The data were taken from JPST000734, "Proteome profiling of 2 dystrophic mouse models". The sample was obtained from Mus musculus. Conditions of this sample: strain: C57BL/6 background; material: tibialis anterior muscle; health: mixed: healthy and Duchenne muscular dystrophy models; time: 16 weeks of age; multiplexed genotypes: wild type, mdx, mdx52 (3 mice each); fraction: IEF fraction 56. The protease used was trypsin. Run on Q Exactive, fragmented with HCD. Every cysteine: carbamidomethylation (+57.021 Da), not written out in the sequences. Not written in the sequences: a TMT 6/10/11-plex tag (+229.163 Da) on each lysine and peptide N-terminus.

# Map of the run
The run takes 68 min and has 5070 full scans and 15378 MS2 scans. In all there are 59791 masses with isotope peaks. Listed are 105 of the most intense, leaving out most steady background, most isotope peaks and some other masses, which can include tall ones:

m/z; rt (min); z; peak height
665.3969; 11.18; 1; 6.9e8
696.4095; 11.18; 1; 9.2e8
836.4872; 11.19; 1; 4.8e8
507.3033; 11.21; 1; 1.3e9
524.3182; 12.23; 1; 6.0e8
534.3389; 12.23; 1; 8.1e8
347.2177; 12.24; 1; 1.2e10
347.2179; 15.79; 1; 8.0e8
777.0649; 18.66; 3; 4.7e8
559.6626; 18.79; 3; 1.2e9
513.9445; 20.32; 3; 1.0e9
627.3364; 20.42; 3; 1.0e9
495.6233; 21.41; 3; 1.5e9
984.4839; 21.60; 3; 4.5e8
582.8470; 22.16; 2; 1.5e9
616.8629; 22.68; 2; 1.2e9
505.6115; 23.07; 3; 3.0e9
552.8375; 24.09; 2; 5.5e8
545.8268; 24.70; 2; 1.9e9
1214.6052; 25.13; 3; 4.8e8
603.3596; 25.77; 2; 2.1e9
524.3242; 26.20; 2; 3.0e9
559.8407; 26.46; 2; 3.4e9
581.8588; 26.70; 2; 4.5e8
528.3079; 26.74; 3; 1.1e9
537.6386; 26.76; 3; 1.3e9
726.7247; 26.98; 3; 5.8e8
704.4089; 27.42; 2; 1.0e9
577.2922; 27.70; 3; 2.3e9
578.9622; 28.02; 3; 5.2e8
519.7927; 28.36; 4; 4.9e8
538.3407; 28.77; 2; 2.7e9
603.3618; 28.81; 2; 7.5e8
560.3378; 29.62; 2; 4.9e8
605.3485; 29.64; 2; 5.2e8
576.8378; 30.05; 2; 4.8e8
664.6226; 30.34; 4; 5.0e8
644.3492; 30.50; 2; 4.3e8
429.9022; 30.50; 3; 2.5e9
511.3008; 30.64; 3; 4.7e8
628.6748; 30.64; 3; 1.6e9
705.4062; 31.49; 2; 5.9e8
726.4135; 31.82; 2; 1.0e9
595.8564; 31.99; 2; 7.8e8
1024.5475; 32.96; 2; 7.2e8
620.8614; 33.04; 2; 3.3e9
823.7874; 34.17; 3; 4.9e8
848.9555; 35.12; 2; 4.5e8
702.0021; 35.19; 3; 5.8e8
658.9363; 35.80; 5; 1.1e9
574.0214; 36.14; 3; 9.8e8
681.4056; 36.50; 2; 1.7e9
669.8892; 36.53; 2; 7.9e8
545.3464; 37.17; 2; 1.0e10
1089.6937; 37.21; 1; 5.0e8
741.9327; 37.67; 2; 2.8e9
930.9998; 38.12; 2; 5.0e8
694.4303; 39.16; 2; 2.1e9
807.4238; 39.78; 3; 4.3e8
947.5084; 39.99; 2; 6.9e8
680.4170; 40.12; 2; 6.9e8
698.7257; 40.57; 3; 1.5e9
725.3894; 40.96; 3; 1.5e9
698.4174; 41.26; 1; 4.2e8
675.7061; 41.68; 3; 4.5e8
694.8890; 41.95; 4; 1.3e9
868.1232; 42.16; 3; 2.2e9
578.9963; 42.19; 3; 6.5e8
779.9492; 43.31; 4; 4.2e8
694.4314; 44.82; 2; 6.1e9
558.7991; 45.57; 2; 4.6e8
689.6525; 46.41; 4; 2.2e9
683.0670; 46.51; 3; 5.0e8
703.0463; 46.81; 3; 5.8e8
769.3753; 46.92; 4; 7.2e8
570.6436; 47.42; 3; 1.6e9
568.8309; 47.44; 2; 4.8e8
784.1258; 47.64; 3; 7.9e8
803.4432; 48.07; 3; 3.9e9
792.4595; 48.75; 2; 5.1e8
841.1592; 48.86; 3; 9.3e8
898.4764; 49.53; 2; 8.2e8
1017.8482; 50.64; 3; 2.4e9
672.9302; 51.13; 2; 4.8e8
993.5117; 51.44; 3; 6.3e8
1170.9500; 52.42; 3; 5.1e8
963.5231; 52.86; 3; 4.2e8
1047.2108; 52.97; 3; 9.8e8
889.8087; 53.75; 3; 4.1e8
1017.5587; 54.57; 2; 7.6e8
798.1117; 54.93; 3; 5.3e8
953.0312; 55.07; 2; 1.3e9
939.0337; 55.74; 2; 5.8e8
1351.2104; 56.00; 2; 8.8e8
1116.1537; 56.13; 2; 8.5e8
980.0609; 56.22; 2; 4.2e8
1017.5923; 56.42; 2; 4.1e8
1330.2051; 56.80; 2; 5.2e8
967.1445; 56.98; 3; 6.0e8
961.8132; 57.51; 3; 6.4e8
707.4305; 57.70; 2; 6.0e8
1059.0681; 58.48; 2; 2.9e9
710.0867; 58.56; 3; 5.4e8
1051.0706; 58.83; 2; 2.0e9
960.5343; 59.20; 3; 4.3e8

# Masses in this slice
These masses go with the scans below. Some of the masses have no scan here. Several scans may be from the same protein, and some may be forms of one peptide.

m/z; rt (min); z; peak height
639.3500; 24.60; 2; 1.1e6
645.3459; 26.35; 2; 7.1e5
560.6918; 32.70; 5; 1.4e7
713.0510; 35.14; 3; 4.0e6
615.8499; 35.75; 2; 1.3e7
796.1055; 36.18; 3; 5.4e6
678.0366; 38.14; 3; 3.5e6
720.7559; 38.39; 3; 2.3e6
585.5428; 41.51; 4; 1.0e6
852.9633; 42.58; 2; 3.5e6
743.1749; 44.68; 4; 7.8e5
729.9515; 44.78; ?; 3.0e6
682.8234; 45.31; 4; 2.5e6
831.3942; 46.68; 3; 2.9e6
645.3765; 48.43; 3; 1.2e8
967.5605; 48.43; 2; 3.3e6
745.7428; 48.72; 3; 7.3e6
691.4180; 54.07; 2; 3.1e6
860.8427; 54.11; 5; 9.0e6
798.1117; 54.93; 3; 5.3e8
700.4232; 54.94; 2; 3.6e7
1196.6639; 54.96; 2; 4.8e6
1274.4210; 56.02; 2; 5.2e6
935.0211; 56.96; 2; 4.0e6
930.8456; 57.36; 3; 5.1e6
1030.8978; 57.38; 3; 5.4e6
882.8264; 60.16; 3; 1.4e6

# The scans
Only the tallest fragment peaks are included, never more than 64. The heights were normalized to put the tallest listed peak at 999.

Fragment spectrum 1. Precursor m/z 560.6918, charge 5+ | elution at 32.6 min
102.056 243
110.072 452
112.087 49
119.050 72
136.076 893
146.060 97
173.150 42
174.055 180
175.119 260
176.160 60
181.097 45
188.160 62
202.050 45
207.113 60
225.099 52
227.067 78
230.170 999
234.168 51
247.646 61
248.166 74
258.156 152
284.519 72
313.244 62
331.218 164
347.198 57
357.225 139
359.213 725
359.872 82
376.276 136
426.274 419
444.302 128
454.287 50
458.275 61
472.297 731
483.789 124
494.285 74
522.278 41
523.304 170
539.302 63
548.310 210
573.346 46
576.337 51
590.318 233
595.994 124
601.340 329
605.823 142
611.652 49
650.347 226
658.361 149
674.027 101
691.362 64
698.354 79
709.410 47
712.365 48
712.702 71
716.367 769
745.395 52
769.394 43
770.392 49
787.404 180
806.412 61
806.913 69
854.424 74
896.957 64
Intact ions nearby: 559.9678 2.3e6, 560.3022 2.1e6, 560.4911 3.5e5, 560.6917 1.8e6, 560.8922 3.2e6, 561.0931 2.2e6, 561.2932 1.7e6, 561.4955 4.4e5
Call: ELEDAYW(+31.99)KDEDKHVM(+15.99)R (unlikely)
Peaks accounted for: 102.056 is E immonium | 110.072 is H immonium | 112.087 is R-NH3 immonium | 136.076 is Y immonium | 175.119 is y1 | 230.170 is whole tag | 258.156 is y2-CH4SO | 331.218 is a1 | 357.225 is y3-CH4SO | 359.213 is b1 | 426.274 is y5-CH4SO^2+ | 444.302 is a2 | 454.287 is b2-H2O | 458.275 is y5^2+ | 472.297 is b2 | 494.285 is y4-CH4SO | 573.346 is a3 | 576.337 is int W(+31.99)K | 601.340 is b3 | 691.362 is int W(+31.99)KD | 698.354 is b4-H2O | 716.367 is b4 | 769.394 is b5-H2O | 787.404 is b5 | 854.424 is int YW(+31.99)KD

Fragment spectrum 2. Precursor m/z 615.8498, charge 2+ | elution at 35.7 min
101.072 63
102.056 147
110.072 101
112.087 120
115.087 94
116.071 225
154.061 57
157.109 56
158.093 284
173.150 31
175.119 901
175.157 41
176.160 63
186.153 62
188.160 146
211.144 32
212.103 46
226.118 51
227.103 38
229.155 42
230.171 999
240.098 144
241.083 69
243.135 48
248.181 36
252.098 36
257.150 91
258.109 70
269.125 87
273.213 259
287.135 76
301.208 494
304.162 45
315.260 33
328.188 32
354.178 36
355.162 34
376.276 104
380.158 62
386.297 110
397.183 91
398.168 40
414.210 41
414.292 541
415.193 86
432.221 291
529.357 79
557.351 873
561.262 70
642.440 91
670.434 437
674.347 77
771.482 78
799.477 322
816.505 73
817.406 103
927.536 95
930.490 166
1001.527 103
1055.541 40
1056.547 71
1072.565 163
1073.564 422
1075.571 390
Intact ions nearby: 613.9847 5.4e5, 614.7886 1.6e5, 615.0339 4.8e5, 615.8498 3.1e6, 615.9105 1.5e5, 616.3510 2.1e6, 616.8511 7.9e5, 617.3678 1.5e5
Call: ALE(+14.02)LEQER (probable)
Peaks accounted for: 101.072 is Q immonium | 102.056 is E immonium | 112.087 is R-NH3 immonium | 157.109 is y1-H2O | 158.093 is y1-NH3 | 175.119 is y1 | 229.155 is int LE(+14.02)-CO | 230.171 is whole tag | 240.098 is int EQ-H2O | 243.135 is int LE | 257.150 is int LE(+14.02) | 258.109 is int EQ | 273.213 is a1 | 287.135 is y2-NH3 | 301.208 is b1 | 304.162 is y2 | 386.297 is a2 | 414.210 is y3-H2O | 414.292 is b2 | 415.193 is y3-NH3 | 432.221 is y3 | 529.357 is a3 | 557.351 is b3 | 561.262 is y4 | 642.440 is a4 | 670.434 is b4 | 674.347 is y5 | 771.482 is a5 | 799.477 is b5 | 817.406 is y6 | 927.536 is b6 | 930.490 is y7

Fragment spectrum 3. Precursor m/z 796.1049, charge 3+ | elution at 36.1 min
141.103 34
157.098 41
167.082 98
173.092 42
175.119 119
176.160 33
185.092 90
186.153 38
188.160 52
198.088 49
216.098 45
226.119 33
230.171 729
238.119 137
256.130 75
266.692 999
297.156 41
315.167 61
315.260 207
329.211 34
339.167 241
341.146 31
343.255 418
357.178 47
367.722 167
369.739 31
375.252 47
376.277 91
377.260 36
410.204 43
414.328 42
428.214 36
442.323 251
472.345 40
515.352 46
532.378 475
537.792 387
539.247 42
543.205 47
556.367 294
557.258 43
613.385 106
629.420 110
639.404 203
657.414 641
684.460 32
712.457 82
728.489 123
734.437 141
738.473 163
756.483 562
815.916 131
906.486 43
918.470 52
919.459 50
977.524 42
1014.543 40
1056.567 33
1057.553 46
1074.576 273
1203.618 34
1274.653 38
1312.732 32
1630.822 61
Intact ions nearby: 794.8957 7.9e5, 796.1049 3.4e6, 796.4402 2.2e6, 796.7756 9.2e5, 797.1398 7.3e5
Call: LVNTVPSATAEPAGDSDKR (confident)
Peaks accounted for: 157.098 is int PS-CO | 167.082 is int PS-H2O | 173.092 is int AT | 175.119 is y1 | 185.092 is int PS | 198.088 is int NT-H2O | 216.098 is int NT | 226.119 is int PAG | 230.171 is whole tag | 238.119 is int PSA-H2O | 256.130 is int PSA | 266.692 is y2^2+ | 297.156 is int VNT-H2O | 315.167 is int VNT | 315.260 is a1 | 341.146 is int PAGD | 343.255 is b1 | 357.178 is int PSAT | 367.722 is y4^2+ | 414.328 is a2 | 428.214 is int PSATA | 442.323 is b2 | 515.352 is y2-NH3 | 532.378 is y2 | 537.792 is y8^2+ | 543.205 is int PAGDSD | 556.367 is b3 | 557.258 is int PSATAE | 629.420 is a4 | 639.404 is b4-H2O | 657.414 is b4 | 728.489 is a5 | 734.437 is y4 | 738.473 is b5-H2O | 756.483 is b5 | 815.916 is y14^2+ | 906.486 is y6 | 977.524 is y7 | 1056.567 is y8-H2O | 1057.553 is y8-NH3 | 1074.576 is y8 | 1203.618 is y9 | 1274.653 is y10 | 1312.732 is b11 | 1630.822 is y14

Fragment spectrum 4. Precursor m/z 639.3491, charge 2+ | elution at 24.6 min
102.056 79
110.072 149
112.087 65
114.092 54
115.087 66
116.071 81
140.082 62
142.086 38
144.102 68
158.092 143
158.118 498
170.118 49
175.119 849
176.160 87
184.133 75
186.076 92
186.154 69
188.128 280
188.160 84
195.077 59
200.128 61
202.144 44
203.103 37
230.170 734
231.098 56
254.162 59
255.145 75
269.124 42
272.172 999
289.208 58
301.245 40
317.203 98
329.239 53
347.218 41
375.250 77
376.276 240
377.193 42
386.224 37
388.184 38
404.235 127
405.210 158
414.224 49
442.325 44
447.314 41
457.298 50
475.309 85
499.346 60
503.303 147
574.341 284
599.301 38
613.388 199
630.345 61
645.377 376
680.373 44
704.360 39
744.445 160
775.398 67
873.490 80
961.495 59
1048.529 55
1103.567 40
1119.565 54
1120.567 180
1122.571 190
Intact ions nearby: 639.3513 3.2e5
Call: SSVAAVETER (confident)
Peaks accounted for: 102.056 is E immonium | 112.087 is R-NH3 immonium | 158.092 is y1-NH3 | 175.119 is y1 | 230.170 is whole tag | 289.208 is a1 | 317.203 is b1 | 386.224 is b2-H2O | 388.184 is y3-NH3 | 404.235 is b2 | 405.210 is y3 | 475.309 is a3 | 503.303 is b3 | 574.341 is b4 | 630.345 is precursor-H2O^2+ | 645.377 is b5 | 704.360 is y6 | 744.445 is b6 | 775.398 is y7 | 873.490 is b7 | 961.495 is y9

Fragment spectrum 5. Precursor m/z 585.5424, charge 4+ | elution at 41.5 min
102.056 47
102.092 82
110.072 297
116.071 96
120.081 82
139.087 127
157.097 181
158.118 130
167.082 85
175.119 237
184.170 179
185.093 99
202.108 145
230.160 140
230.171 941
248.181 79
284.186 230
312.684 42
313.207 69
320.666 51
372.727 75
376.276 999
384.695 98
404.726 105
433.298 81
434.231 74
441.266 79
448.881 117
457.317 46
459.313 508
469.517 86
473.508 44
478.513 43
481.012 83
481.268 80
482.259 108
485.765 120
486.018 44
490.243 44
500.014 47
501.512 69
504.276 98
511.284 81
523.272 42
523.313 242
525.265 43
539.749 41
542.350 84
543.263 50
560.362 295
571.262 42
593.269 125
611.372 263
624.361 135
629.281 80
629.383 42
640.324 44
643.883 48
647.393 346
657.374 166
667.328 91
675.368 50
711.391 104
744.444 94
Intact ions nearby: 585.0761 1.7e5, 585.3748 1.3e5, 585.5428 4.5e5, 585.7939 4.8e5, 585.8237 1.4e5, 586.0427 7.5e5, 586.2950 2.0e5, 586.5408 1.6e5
Call: unassigned

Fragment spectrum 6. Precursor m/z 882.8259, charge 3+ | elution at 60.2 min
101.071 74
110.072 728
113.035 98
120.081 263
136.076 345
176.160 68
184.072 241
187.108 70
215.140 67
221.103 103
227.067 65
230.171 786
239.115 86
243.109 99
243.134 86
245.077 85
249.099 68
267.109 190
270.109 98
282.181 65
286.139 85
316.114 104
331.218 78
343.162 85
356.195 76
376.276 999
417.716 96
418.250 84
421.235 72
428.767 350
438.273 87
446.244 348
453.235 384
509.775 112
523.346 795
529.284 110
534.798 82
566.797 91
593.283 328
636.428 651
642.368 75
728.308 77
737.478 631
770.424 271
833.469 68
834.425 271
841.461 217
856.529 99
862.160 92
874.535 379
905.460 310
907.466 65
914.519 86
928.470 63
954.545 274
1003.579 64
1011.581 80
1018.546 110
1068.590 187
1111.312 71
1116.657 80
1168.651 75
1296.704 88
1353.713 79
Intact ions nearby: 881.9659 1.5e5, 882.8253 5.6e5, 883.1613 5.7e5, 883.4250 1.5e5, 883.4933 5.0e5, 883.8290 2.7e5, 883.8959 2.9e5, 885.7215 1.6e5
Call: TDM(+15.99)IQALGGVEGILEHTLFK (confident)
Peaks accounted for: 101.071 is Q immonium | 110.072 is H immonium | 120.081 is F immonium | 215.140 is int TL | 221.103 is int HT-H2O | 230.171 is whole tag | 239.115 is int HT | 243.134 is int LE | 249.099 is int EH-H2O | 267.109 is int EH | 286.139 is int GVE | 331.218 is b1 | 343.162 is int GGVE | 376.276 is y1 | 418.250 is a2 | 428.767 is y5-H2O^2+ | 446.244 is b2 | 523.346 is y2 | 529.284 is b3-CH4SO | 593.283 is b3 | 636.428 is y3 | 642.368 is b4-CH4SO | 737.478 is y4 | 770.424 is b5-CH4SO | 834.425 is b5 | 841.461 is b6-CH4SO | 856.529 is y5-H2O | 874.535 is y5 | 905.460 is b6 | 954.545 is b7-CH4SO | 1003.579 is y6 | 1018.546 is b7 | 1068.590 is b9-CH4SO | 1116.657 is y7 | 1296.704 is b11-CH4SO

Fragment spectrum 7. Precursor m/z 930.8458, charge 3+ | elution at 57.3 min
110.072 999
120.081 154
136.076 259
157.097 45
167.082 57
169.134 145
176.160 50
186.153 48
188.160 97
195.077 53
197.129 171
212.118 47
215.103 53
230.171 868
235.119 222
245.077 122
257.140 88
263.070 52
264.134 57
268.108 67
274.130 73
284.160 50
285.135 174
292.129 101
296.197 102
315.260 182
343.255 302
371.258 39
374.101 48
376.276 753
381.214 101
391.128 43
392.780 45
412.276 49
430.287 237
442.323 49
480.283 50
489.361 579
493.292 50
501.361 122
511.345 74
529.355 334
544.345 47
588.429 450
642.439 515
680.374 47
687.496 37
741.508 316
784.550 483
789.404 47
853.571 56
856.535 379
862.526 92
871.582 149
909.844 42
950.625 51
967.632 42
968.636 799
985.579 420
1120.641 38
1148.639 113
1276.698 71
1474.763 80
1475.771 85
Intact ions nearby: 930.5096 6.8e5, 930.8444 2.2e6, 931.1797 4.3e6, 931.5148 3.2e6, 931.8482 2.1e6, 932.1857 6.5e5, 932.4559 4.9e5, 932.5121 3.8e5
Call: LSVLVDEYQM(+15.99)DFHPSPVVLK (confident)
Peaks accounted for: 110.072 is H immonium | 120.081 is F immonium | 136.076 is Y immonium | 169.134 is int PV-CO | 197.129 is int PV | 215.103 is int VD | 230.171 is whole tag | 235.119 is int HP | 245.077 is int DE | 257.140 is int FH-CO | 263.070 is int M(+15.99)D | 264.134 is int YQ-CO | 284.160 is int SPV | 285.135 is int FH | 292.129 is int YQ | 296.197 is int PVV | 315.260 is a1 | 343.255 is b1 | 376.276 is y1 | 381.214 is int PSPV | 391.128 is int QM(+15.99)D | 392.780 is y5^2+ | 412.276 is b2-H2O | 430.287 is b2 | 480.283 is int PSPVV | 489.361 is y2 | 501.361 is a3 | 511.345 is b3-H2O | 529.355 is b3 | 544.345 is y8-H2O^2+ | 588.429 is y3 | 642.439 is b4 | 687.496 is y4 | 741.508 is b5 | 784.550 is y5 | 853.571 is y6-H2O | 856.535 is b6 | 871.582 is y6 | 950.625 is y7-H2O | 968.636 is y7 | 985.579 is b7 | 1120.641 is a8 | 1148.639 is b8 | 1276.698 is b9 | 1474.763 is b11-CH4SO | 1475.771 is b11-CH4SO 13C

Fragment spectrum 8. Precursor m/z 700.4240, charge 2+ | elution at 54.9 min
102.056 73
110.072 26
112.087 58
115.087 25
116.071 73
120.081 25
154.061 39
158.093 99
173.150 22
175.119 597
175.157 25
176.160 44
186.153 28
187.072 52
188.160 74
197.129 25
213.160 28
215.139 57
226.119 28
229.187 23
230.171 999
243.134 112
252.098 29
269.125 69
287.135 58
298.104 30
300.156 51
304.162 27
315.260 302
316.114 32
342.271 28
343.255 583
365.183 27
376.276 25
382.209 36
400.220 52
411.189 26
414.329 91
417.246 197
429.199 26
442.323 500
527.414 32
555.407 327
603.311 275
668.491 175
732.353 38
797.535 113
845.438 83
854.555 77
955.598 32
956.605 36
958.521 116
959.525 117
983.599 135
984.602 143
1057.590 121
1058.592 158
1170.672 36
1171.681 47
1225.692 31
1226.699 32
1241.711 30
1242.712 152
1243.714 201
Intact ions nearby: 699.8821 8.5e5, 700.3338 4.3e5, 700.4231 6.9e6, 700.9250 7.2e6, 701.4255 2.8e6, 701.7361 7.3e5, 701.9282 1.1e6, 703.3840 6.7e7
Call: LVILEGELER (confident)
Peaks accounted for: 102.056 is E immonium | 112.087 is R-NH3 immonium | 158.093 is y1-NH3 | 175.119 is y1 | 187.072 is int EG | 213.160 is int VI | 215.139 is int LE-CO | 230.171 is whole tag | 243.134 is int LE | 287.135 is y2-NH3 | 298.104 is int EGE-H2O | 300.156 is int LEG | 304.162 is y2 | 315.260 is a1 | 316.114 is int EGE | 343.255 is b1 | 400.220 is y3-NH3 | 414.329 is a2 | 417.246 is y3 | 429.199 is int LEGE | 442.323 is b2 | 527.414 is a3 | 555.407 is b3 | 603.311 is y5 | 668.491 is b4 | 732.353 is y6 | 797.535 is b5 | 845.438 is y7 | 854.555 is b6 | 955.598 is a7 | 956.605 is a7 13C | 958.521 is y8 | 959.525 is y8 13C | 983.599 is b7 | 984.602 is b7 13C | 1057.590 is y9 | 1058.592 is y9 13C

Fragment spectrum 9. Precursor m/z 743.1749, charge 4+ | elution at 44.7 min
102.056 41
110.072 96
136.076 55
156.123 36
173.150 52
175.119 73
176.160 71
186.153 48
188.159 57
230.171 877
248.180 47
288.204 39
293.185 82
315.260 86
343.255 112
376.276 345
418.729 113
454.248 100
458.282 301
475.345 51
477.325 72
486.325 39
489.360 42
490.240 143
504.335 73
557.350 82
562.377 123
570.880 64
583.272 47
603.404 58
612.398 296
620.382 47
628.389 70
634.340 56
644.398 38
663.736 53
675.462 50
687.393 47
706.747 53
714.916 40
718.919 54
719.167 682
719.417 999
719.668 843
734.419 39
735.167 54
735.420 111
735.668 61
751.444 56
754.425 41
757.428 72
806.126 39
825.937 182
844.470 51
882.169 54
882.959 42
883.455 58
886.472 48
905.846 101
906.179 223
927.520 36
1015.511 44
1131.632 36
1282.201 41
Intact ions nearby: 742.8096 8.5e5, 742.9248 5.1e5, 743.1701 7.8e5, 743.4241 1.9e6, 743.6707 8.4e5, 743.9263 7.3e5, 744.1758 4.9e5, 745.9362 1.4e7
Call: IDVAEEEKYDMEVKVQK (confident)
Peaks accounted for: 102.056 is E immonium | 136.076 is Y immonium | 230.171 is whole tag | 315.260 is a1 | 343.255 is b1 | 376.276 is y1 | 458.282 is b2 | 486.325 is y2-H2O | 504.335 is y2 | 557.350 is b3 | 603.404 is y3 | 628.389 is b4 | 757.428 is b5 | 825.937 is b10^2+ | 886.472 is b6 | 1015.511 is b7

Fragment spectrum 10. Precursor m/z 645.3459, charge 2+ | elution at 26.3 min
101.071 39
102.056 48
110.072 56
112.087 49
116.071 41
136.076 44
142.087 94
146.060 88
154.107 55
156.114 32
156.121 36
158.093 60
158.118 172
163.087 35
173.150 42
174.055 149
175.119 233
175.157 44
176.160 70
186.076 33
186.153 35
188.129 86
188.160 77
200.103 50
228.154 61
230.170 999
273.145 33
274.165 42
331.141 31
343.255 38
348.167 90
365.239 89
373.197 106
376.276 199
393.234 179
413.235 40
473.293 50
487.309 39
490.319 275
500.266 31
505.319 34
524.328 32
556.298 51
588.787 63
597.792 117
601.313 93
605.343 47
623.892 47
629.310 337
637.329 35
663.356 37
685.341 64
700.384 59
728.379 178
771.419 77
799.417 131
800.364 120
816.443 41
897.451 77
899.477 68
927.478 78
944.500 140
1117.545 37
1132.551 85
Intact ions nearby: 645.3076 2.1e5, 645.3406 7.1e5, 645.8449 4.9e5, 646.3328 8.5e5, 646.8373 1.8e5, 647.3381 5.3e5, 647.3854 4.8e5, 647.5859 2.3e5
Call: unassigned

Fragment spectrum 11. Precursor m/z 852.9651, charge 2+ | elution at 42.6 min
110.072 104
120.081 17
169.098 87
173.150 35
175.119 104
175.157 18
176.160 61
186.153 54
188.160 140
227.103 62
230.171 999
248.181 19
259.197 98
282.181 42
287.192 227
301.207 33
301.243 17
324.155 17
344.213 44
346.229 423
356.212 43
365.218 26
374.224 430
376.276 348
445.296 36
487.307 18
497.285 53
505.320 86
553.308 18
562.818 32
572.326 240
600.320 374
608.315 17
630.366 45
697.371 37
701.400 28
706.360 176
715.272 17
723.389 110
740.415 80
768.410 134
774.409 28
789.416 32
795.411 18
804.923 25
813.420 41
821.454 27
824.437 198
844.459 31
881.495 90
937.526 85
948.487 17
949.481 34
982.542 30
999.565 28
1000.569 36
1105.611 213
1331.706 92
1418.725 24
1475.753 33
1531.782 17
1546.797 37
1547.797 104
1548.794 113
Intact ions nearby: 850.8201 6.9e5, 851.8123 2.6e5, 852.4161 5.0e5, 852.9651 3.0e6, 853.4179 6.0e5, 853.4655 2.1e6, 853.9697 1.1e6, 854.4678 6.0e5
Call: GSPEPAITW(+31.99)EK (probable)
Peaks accounted for: 169.098 is int PA | 227.103 is int PE | 230.171 is whole tag | 259.197 is a1 | 282.181 is int PAI | 287.192 is b1 | 324.155 is int PEP | 346.229 is a2 | 356.212 is b2-H2O | 374.224 is b2 | 376.276 is y1 | 487.307 is y2-H2O | 505.320 is y2 | 553.308 is y7^2+ | 572.326 is a4 | 600.320 is b4 | 697.371 is b5 | 706.360 is y3-NH3 | 723.389 is y3 | 740.415 is a6 | 768.410 is b6 | 824.437 is y4 | 844.459 is precursor-NH3^2+ | 881.495 is b7 | 937.526 is y5 | 982.542 is b8 | 1105.611 is y7 | 1331.706 is y9

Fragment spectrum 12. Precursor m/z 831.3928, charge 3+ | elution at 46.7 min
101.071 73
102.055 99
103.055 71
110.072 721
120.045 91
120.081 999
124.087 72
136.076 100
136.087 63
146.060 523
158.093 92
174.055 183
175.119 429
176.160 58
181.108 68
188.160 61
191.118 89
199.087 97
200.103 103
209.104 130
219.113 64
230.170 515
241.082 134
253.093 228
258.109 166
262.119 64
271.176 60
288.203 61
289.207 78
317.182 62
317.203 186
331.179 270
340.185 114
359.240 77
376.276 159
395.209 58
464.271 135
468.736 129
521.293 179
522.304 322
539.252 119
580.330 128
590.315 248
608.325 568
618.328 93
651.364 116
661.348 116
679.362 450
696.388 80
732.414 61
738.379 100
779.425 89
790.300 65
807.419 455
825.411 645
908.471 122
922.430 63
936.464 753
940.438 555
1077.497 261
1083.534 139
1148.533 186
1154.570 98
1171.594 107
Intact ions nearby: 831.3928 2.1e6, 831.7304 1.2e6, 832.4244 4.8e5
Call: SFGSAQEFAW(+3.99)AHDSSEYAIR (probable)
Peaks accounted for: 101.071 is Q immonium | 102.055 is E immonium | 110.072 is H immonium | 120.081 is F immonium | 136.076 is Y immonium | 158.093 is y1-NH3 | 175.119 is y1 | 181.108 is int AH-CO | 191.118 is int FA-CO | 200.103 is int AQ | 209.104 is int AH | 219.113 is int FA | 230.170 is whole tag | 253.093 is int HD | 258.109 is int QE | 262.119 is int AW(+3.99) | 271.176 is y2-NH3 | 288.203 is y2 | 289.207 is a1 | 317.203 is b1 | 359.240 is y3 | 464.271 is b2 | 521.293 is b3 | 522.304 is y4 | 539.252 is y9^2+ | 580.330 is a4 | 590.315 is b4-H2O | 608.325 is b4 | 651.364 is a5 | 661.348 is b5-H2O | 679.362 is b5 | 738.379 is y6 | 779.425 is a6 | 807.419 is b6 | 825.411 is y7 | 908.471 is a7 | 922.430 is y8-H2O | 936.464 is b7 | 940.438 is y8 | 1077.497 is y9 | 1083.534 is b8 | 1148.533 is y10 | 1154.570 is b9

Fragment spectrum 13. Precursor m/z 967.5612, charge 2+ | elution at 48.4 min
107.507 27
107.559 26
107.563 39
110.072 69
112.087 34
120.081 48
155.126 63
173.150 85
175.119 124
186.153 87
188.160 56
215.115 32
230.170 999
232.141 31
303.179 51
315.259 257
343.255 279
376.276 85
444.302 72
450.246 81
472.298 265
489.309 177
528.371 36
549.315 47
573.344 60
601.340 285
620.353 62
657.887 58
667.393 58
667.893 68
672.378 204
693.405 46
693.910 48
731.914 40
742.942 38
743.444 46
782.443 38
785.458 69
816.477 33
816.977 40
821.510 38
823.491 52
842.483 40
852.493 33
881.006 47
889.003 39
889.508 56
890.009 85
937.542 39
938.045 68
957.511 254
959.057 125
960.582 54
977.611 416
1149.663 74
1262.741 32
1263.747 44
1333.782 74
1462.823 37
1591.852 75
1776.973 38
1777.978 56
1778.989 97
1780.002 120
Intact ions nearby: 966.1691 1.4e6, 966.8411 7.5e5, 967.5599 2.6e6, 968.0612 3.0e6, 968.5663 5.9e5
Call: IEEALGDKAVFAGR (confident)
Peaks accounted for: 112.087 is R-NH3 immonium | 120.081 is F immonium | 175.119 is y1 | 215.115 is y2-NH3 | 230.170 is whole tag | 232.141 is y2 | 303.179 is y3 | 315.259 is a1 | 343.255 is b1 | 444.302 is a2 | 450.246 is y4 | 472.298 is b2 | 489.309 is y7^2+ | 528.371 is int KAV | 549.315 is y5 | 573.344 is a3 | 601.340 is b3 | 620.353 is y6 | 657.887 is b8^2+ | 667.393 is y11^2+ | 667.893 is y11^2+ 13C | 672.378 is b4 | 693.405 is b9^2+ | 693.910 is b9^2+ 13C | 731.914 is y12^2+ | 742.942 is b10^2+ | 743.444 is b10^2+ 13C | 785.458 is b5 | 816.477 is b11^2+ | 816.977 is b11^2+ 13C | 842.483 is b6 | 957.511 is b7 | 960.582 is y7-NH3 | 977.611 is y7 | 1149.663 is y9 | 1262.741 is y10 | 1263.747 is y10 13C | 1333.782 is y11 | 1462.823 is y12 | 1591.852 is y13

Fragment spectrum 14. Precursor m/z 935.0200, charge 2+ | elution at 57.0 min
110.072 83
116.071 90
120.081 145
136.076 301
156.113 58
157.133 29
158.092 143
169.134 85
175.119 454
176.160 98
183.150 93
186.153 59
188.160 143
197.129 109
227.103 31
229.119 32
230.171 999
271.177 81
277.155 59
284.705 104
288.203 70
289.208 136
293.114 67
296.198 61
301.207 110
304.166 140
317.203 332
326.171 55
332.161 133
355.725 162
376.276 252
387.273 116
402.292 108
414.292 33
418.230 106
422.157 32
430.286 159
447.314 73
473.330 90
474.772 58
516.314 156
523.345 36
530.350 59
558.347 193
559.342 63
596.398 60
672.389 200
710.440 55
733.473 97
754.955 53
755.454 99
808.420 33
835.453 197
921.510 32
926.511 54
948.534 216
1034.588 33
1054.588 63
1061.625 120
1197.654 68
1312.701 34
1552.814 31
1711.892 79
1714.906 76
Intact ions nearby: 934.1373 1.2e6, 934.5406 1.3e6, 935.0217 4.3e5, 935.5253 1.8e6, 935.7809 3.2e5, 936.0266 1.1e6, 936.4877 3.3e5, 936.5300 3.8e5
Call: SLQNYLLYEEVLR (confident)
Peaks accounted for: 136.076 is Y immonium | 158.092 is y1-NH3 | 175.119 is y1 | 229.119 is int EV | 230.171 is whole tag | 271.177 is y2-NH3 | 277.155 is int YL | 288.203 is y2 | 289.208 is a1 | 293.114 is int YE | 317.203 is b1 | 387.273 is y3 | 402.292 is a2 | 422.157 is int YEE | 430.286 is b2 | 516.314 is y4 | 530.350 is a3 | 558.347 is b3 | 672.389 is b4 | 808.420 is y6 | 835.453 is b5 | 921.510 is y7 | 926.511 is precursor-NH3^2+ | 948.534 is b6 | 1034.588 is y8 | 1061.625 is b7 | 1197.654 is y9

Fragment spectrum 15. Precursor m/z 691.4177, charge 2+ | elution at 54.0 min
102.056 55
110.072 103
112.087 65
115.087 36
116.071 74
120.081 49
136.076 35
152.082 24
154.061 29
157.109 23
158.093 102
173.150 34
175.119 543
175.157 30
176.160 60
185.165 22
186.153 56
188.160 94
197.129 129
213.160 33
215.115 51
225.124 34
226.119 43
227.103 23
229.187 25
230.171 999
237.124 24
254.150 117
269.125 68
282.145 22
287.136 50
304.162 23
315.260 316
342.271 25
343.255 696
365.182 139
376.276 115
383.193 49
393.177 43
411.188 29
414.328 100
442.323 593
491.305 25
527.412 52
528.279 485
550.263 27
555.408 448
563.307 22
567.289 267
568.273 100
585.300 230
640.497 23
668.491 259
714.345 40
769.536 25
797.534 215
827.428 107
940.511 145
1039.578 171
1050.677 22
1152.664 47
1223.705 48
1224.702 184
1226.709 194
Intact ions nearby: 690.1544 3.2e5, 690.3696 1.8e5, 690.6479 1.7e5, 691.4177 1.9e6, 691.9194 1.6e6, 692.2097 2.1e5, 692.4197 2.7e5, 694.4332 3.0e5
Relative to scan 8, the neutral mass is about 18.01 Da lighter. The peaks in common include that scan's b1, b2, b3, b4, b5, y1 and y2. Shifted by that mass: that scan's y5 to 585.300, y6 to 714.345, y7 to 827.428, y8 to 940.511, y9 to 1039.578.
Call: LVILEGE(-18.01)LER (likely) / LVILEGELE(-18.01)R (unlikely)
The peaks do not settle the modification site.
Fragments explained for the leading candidate: 102.056 is E immonium | 112.087 is R-NH3 immonium | 157.109 is y1-H2O | 158.093 is y1-NH3 | 175.119 is y1 | 185.165 is int VI-CO | 197.129 is int E(-18.01)L-CO | 213.160 is int VI | 225.124 is int E(-18.01)L | 230.171 is whole tag | 282.145 is int GE(-18.01)L | 287.136 is y2-NH3 | 304.162 is y2 | 315.260 is a1 | 343.255 is b1 | 411.188 is int LEGE(-18.01) | 414.328 is a2 | 442.323 is b2 | 527.412 is a3 | 528.279 is y4 | 555.408 is b3 | 567.289 is y5-H2O | 568.273 is y5-NH3 | 585.300 is y5 | 640.497 is a4 | 668.491 is b4 | 714.345 is y6 | 769.536 is a5 | 797.534 is b5 | 827.428 is y7 | 940.511 is y8 | 1039.578 is y9

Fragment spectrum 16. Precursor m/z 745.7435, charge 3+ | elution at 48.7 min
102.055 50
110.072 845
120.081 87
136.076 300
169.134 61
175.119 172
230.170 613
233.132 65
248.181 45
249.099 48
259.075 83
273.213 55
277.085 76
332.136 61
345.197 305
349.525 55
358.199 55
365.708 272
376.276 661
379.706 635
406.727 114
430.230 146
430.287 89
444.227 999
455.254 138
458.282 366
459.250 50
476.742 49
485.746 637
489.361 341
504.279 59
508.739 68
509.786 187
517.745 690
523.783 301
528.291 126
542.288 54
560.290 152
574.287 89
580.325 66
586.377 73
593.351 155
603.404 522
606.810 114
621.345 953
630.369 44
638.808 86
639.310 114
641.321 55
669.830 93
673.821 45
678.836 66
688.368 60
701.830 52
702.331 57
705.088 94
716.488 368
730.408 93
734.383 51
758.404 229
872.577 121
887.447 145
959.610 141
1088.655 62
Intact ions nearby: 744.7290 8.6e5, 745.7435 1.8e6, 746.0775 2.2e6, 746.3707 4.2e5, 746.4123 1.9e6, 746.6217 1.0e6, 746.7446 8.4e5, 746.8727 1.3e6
Call: DLYHEM(+15.99)IESGVINLK (confident)
Peaks accounted for: 102.055 is E immonium | 110.072 is H immonium | 136.076 is Y immonium | 230.170 is whole tag | 259.075 is int EM(+15.99)-H2O | 277.085 is int EM(+15.99) | 345.197 is b1 | 376.276 is y1 | 379.706 is b4^2+ | 430.287 is a2 | 444.227 is b5^2+ | 458.282 is b2 | 489.361 is y2 | 508.739 is b6-H2O^2+ | 517.745 is b6^2+ | 574.287 is b7^2+ | 586.377 is y3-NH3 | 593.351 is a3 | 603.404 is y3 | 621.345 is b3 | 638.808 is b8^2+ | 639.310 is b8^2+ 13C | 701.830 is b10-H2O^2+ | 702.331 is b10-H2O^2+ 13C | 716.488 is y4 | 730.408 is y11-H2O^2+ | 758.404 is b4 | 872.577 is y6 | 887.447 is b5 | 959.610 is y7 | 1088.655 is y8

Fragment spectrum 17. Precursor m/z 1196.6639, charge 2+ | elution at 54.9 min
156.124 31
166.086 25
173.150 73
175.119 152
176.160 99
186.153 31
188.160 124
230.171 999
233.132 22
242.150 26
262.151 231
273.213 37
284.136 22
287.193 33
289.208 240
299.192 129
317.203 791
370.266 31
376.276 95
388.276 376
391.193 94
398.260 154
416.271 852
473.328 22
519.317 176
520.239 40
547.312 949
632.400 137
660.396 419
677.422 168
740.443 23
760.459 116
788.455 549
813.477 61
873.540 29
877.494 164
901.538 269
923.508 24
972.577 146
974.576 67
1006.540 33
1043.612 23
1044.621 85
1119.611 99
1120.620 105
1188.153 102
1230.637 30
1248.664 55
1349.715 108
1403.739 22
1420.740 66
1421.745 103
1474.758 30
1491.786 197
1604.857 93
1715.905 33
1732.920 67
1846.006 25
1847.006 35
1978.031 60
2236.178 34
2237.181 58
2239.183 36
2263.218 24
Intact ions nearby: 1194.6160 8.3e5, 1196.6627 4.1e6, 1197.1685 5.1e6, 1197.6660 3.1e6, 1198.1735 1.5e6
Call: SVMLQIAATELEKEESR (confident)
Peaks accounted for: 175.119 is y1 | 230.171 is whole tag | 242.150 is int LQ | 262.151 is y2 | 289.208 is a1 | 317.203 is b1 | 388.276 is a2 | 391.193 is y3 | 398.260 is b2-H2O | 416.271 is b2 | 519.317 is a3 | 520.239 is y4 | 547.312 is b3 | 632.400 is a4 | 660.396 is b4 | 760.459 is a5 | 788.455 is b5 | 873.540 is a6 | 877.494 is y5 | 901.538 is b6 | 923.508 is y14^2+ | 972.577 is b7 | 1006.540 is y6 | 1043.612 is b8 | 1188.153 is precursor-NH3^2+ | 1248.664 is y8 | 1349.715 is y9 | 1420.740 is y10 | 1421.745 is y10 13C | 1474.758 is y11-NH3 | 1491.786 is y11 | 1604.857 is y12 | 1715.905 is y13-NH3 | 1732.920 is y13 | 1846.006 is y14 | 1847.006 is y14 13C

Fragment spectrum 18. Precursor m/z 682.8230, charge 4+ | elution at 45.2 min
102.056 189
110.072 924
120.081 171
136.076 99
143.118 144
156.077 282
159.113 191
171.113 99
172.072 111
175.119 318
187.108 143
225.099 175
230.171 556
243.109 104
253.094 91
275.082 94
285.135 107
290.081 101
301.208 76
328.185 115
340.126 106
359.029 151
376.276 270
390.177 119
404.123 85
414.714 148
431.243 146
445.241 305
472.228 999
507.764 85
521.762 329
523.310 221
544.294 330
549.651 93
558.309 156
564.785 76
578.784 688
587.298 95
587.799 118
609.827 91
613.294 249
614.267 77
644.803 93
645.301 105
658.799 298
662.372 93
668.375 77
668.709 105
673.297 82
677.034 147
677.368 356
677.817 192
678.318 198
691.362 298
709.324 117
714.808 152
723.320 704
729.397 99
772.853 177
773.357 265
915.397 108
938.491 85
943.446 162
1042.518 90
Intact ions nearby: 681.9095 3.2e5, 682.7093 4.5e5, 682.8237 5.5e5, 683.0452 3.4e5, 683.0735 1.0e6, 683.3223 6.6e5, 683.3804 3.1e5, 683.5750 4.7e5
Call: ANEFHDVNCEVVAVSVDSHFSH (confident)
Peaks accounted for: 102.056 is E immonium | 110.072 is H immonium | 120.081 is F immonium | 143.118 is int VA-CO | 156.077 is y1 | 159.113 is int VS-CO | 171.113 is int VA | 187.108 is int VS | 225.099 is y2-H2O | 230.171 is whole tag | 243.109 is y2 | 253.094 is int HD | 275.082 is int NC | 285.135 is int FH | 290.081 is int CE | 301.208 is b1 | 328.185 is int EVV | 340.126 is int DSH | 390.177 is y3 | 404.123 is int NCE | 414.714 is b5^2+ | 472.228 is b6^2+ | 521.762 is b7^2+ | 544.294 is b3 | 578.784 is b8^2+ | 614.267 is y5 | 658.799 is b9^2+ | 678.318 is precursor-H2O^4+ | 691.362 is b4 | 714.808 is b10-NH3^2+ | 723.320 is b10^2+ | 772.853 is b11^2+ | 773.357 is b11^2+ 13C | 915.397 is y8 | 943.446 is b6 | 1042.518 is b7

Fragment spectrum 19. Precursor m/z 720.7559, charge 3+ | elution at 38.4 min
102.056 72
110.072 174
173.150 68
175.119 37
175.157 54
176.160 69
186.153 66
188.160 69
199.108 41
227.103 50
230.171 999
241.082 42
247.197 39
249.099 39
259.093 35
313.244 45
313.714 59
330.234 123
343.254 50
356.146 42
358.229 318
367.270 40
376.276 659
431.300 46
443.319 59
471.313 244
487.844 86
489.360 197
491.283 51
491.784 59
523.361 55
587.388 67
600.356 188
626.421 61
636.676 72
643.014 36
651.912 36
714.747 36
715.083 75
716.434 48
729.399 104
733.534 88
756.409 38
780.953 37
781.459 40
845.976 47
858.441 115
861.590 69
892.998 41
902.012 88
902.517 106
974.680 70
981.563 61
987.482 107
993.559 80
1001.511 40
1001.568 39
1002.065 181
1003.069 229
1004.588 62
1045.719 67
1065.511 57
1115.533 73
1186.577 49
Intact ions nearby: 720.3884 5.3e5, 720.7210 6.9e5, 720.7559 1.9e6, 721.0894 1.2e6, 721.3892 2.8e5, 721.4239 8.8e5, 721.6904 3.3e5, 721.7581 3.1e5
Call: QLEEEQ(+0.98)QALQKK (probable)
Peaks accounted for: 102.056 is E immonium | 230.171 is whole tag | 241.082 is int EE-H2O | 259.093 is int EE | 330.234 is a1 | 358.229 is b1 | 367.270 is y2^2+ | 376.276 is y1 | 431.300 is y3^2+ | 443.319 is a2 | 471.313 is b2 | 487.844 is y4^2+ | 523.361 is y5^2+ | 587.388 is y6^2+ | 600.356 is b3 | 651.912 is y7^2+ | 714.747 is precursor-H2O^3+ | 715.083 is precursor-NH3^3+ | 716.434 is y8^2+ | 729.399 is b4 | 733.534 is y2 | 780.953 is y9^2+ | 781.459 is y9^2+ 13C | 858.441 is b5 | 861.590 is y3 | 892.998 is b11^2+ | 902.012 is y11^2+ | 902.517 is y11^2+ 13C | 974.680 is y4 | 987.482 is b6 | 1045.719 is y5 | 1115.533 is b7 | 1186.577 is b8

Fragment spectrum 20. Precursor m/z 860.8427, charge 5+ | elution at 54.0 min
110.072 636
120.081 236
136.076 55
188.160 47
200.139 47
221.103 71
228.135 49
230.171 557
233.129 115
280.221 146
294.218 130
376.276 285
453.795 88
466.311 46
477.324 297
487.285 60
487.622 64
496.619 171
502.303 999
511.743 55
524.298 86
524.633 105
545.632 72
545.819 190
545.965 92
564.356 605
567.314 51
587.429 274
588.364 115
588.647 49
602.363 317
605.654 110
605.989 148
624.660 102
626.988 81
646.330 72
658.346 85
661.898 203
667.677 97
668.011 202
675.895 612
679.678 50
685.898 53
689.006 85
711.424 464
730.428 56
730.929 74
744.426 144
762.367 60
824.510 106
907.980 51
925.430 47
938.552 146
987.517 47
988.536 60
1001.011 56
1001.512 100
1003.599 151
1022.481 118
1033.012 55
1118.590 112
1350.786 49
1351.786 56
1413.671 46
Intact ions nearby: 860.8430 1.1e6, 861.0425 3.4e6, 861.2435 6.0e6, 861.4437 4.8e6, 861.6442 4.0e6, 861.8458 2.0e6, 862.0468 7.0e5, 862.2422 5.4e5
Call: KPFGN(+0.98)SLFHM(+15.99)EDGEPYCEKDYINLFSTK (probable)
Peaks accounted for: 110.072 is H immonium | 120.081 is F immonium | 136.076 is Y immonium | 200.139 is int IN-CO | 228.135 is int IN | 230.171 is whole tag | 294.218 is b1^2+ | 376.276 is y1 | 477.324 is y2 | 496.619 is b9^3+ | 502.303 is b5^2+ | 545.632 is b10^3+ | 545.819 is b6^2+ | 545.965 is b10^3+ 13C | 564.356 is y3 | 587.429 is b1 | 588.647 is b11^3+ | 602.363 is b7^2+ | 626.988 is b12^3+ | 675.895 is b8^2+ | 689.006 is b14^3+ | 711.424 is y4 | 744.426 is b9^2+ | 762.367 is int CEKD | 824.510 is y5 | 938.552 is y6 | 988.536 is y12^2+ | 1003.599 is b5 | 1022.481 is int PYCEKD | 1033.012 is b14^2+ | 1118.590 is y14^2+ | 1350.786 is b8 | 1351.786 is b8 13C

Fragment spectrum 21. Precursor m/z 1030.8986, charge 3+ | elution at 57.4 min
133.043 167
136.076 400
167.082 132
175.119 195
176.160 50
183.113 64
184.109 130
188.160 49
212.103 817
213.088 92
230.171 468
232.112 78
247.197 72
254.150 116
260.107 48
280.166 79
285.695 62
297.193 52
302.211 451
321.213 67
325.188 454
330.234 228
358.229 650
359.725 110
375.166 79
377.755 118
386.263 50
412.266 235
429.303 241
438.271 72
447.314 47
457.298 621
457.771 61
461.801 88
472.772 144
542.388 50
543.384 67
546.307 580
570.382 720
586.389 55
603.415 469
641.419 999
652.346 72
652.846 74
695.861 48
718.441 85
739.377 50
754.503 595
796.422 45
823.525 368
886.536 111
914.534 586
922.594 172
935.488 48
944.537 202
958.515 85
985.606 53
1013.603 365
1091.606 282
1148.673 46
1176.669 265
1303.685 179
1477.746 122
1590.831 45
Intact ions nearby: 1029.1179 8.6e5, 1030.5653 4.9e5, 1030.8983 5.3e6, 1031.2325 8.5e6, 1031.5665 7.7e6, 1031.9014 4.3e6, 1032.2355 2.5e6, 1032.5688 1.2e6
Call: QVLALCVYPNLLSSPDFPEDAKR (confident)
Peaks accounted for: 133.043 is C(cam) immonium | 136.076 is Y immonium | 175.119 is y1 | 184.109 is int PN-CO | 212.103 is int PN | 213.088 is int PD | 230.171 is whole tag | 232.112 is int CV-CO | 260.107 is int CV | 302.211 is y3^2+ | 325.188 is int PNL | 330.234 is a1 | 358.229 is b1 | 359.725 is y4^2+ | 375.166 is int YPN | 429.303 is a2 | 438.271 is int PNLL | 457.298 is b2 | 472.772 is y6^2+ | 542.388 is a3 | 546.307 is y7^2+ | 570.382 is b3 | 586.389 is y3-NH3 | 603.415 is y3 | 641.419 is b4 | 652.346 is y9^2+ | 652.846 is y9^2+ 13C | 695.861 is y10^2+ | 718.441 is y4 | 739.377 is y11^2+ | 754.503 is b5 | 886.536 is a6 | 914.534 is b6 | 944.537 is y6 | 985.606 is a7 | 1013.603 is b7 | 1091.606 is y7 | 1148.673 is a8 | 1176.669 is b8 | 1303.685 is y9 | 1477.746 is y11 | 1590.831 is y12

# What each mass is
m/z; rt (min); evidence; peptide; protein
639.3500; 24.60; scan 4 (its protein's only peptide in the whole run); SSVAAVETER; Kiaa0232 (rests on one peptide)
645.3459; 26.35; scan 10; unknown; -
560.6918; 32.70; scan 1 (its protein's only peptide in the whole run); ELEDAYW(+31.99)KDEDKHVM(+15.99)R (only a guess); Ccdc124, if the peptide is right (rests on one peptide)
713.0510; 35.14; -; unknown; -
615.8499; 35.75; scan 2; ALE(+14.02)LEQER; Msn (or a close relative)
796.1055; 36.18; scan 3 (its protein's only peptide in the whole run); LVNTVPSATAEPAGDSDKR; a variant or close relative of Cars2 (rests on one peptide)
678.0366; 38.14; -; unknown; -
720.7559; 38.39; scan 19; QLEEEQ(+0.98)QALQKK; Tpm2
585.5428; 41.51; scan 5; unknown; -
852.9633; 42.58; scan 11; GSPEPAITW(+31.99)EK; Hmcn2
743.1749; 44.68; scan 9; IDVAEEEKYDMEVKVQK; Tnni2
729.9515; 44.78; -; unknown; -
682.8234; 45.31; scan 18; ANEFHDVNCEVVAVSVDSHFSH; Prdx3
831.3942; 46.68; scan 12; SFGSAQEFAW(+3.99)AHDSSEYAIR; Copb2
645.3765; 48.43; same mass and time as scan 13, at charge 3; IEEALGDKAVFAGR; Eno3
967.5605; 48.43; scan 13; IEEALGDKAVFAGR; Eno3
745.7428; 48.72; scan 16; DLYHEM(+15.99)IESGVINLK; Atp5f1b
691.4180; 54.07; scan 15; LVILEGE(-18.01)LER (site uncertain); Tpm2
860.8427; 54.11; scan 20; KPFGN(+0.98)SLFHM(+15.99)EDGEPYCEKDYINLFSTK; Ldb3
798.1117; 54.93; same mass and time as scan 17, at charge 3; SVMLQIAATELEKEESR; Tnni2
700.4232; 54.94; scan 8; LVILEGELER; Tpm2
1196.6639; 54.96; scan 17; SVMLQIAATELEKEESR; Tnni2
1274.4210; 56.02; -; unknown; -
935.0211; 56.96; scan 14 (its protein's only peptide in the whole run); SLQNYLLYEEVLR; Asb3 (rests on one peptide)
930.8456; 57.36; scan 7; LSVLVDEYQM(+15.99)DFHPSPVVLK; Mfn2
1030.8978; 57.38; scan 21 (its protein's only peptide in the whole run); QVLALCVYPNLLSSPDFPEDAKR; Gpt (rests on one peptide)
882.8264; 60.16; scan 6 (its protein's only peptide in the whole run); TDM(+15.99)IQALGGVEGILEHTLFK; Prpf8 (rests on one peptide)

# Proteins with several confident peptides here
- Scans 8, 15 and 19: 2 peptides of Tropomyosin beta chain (Tpm2, P58774). These scans cover residues 38-49 and 169-178 of its 284 residues.
- Scans 9 and 17: 2 peptides of Troponin I, fast skeletal muscle (Tnni2, P13412). These scans cover residues 20-36 and 72-88 of its 182 residues.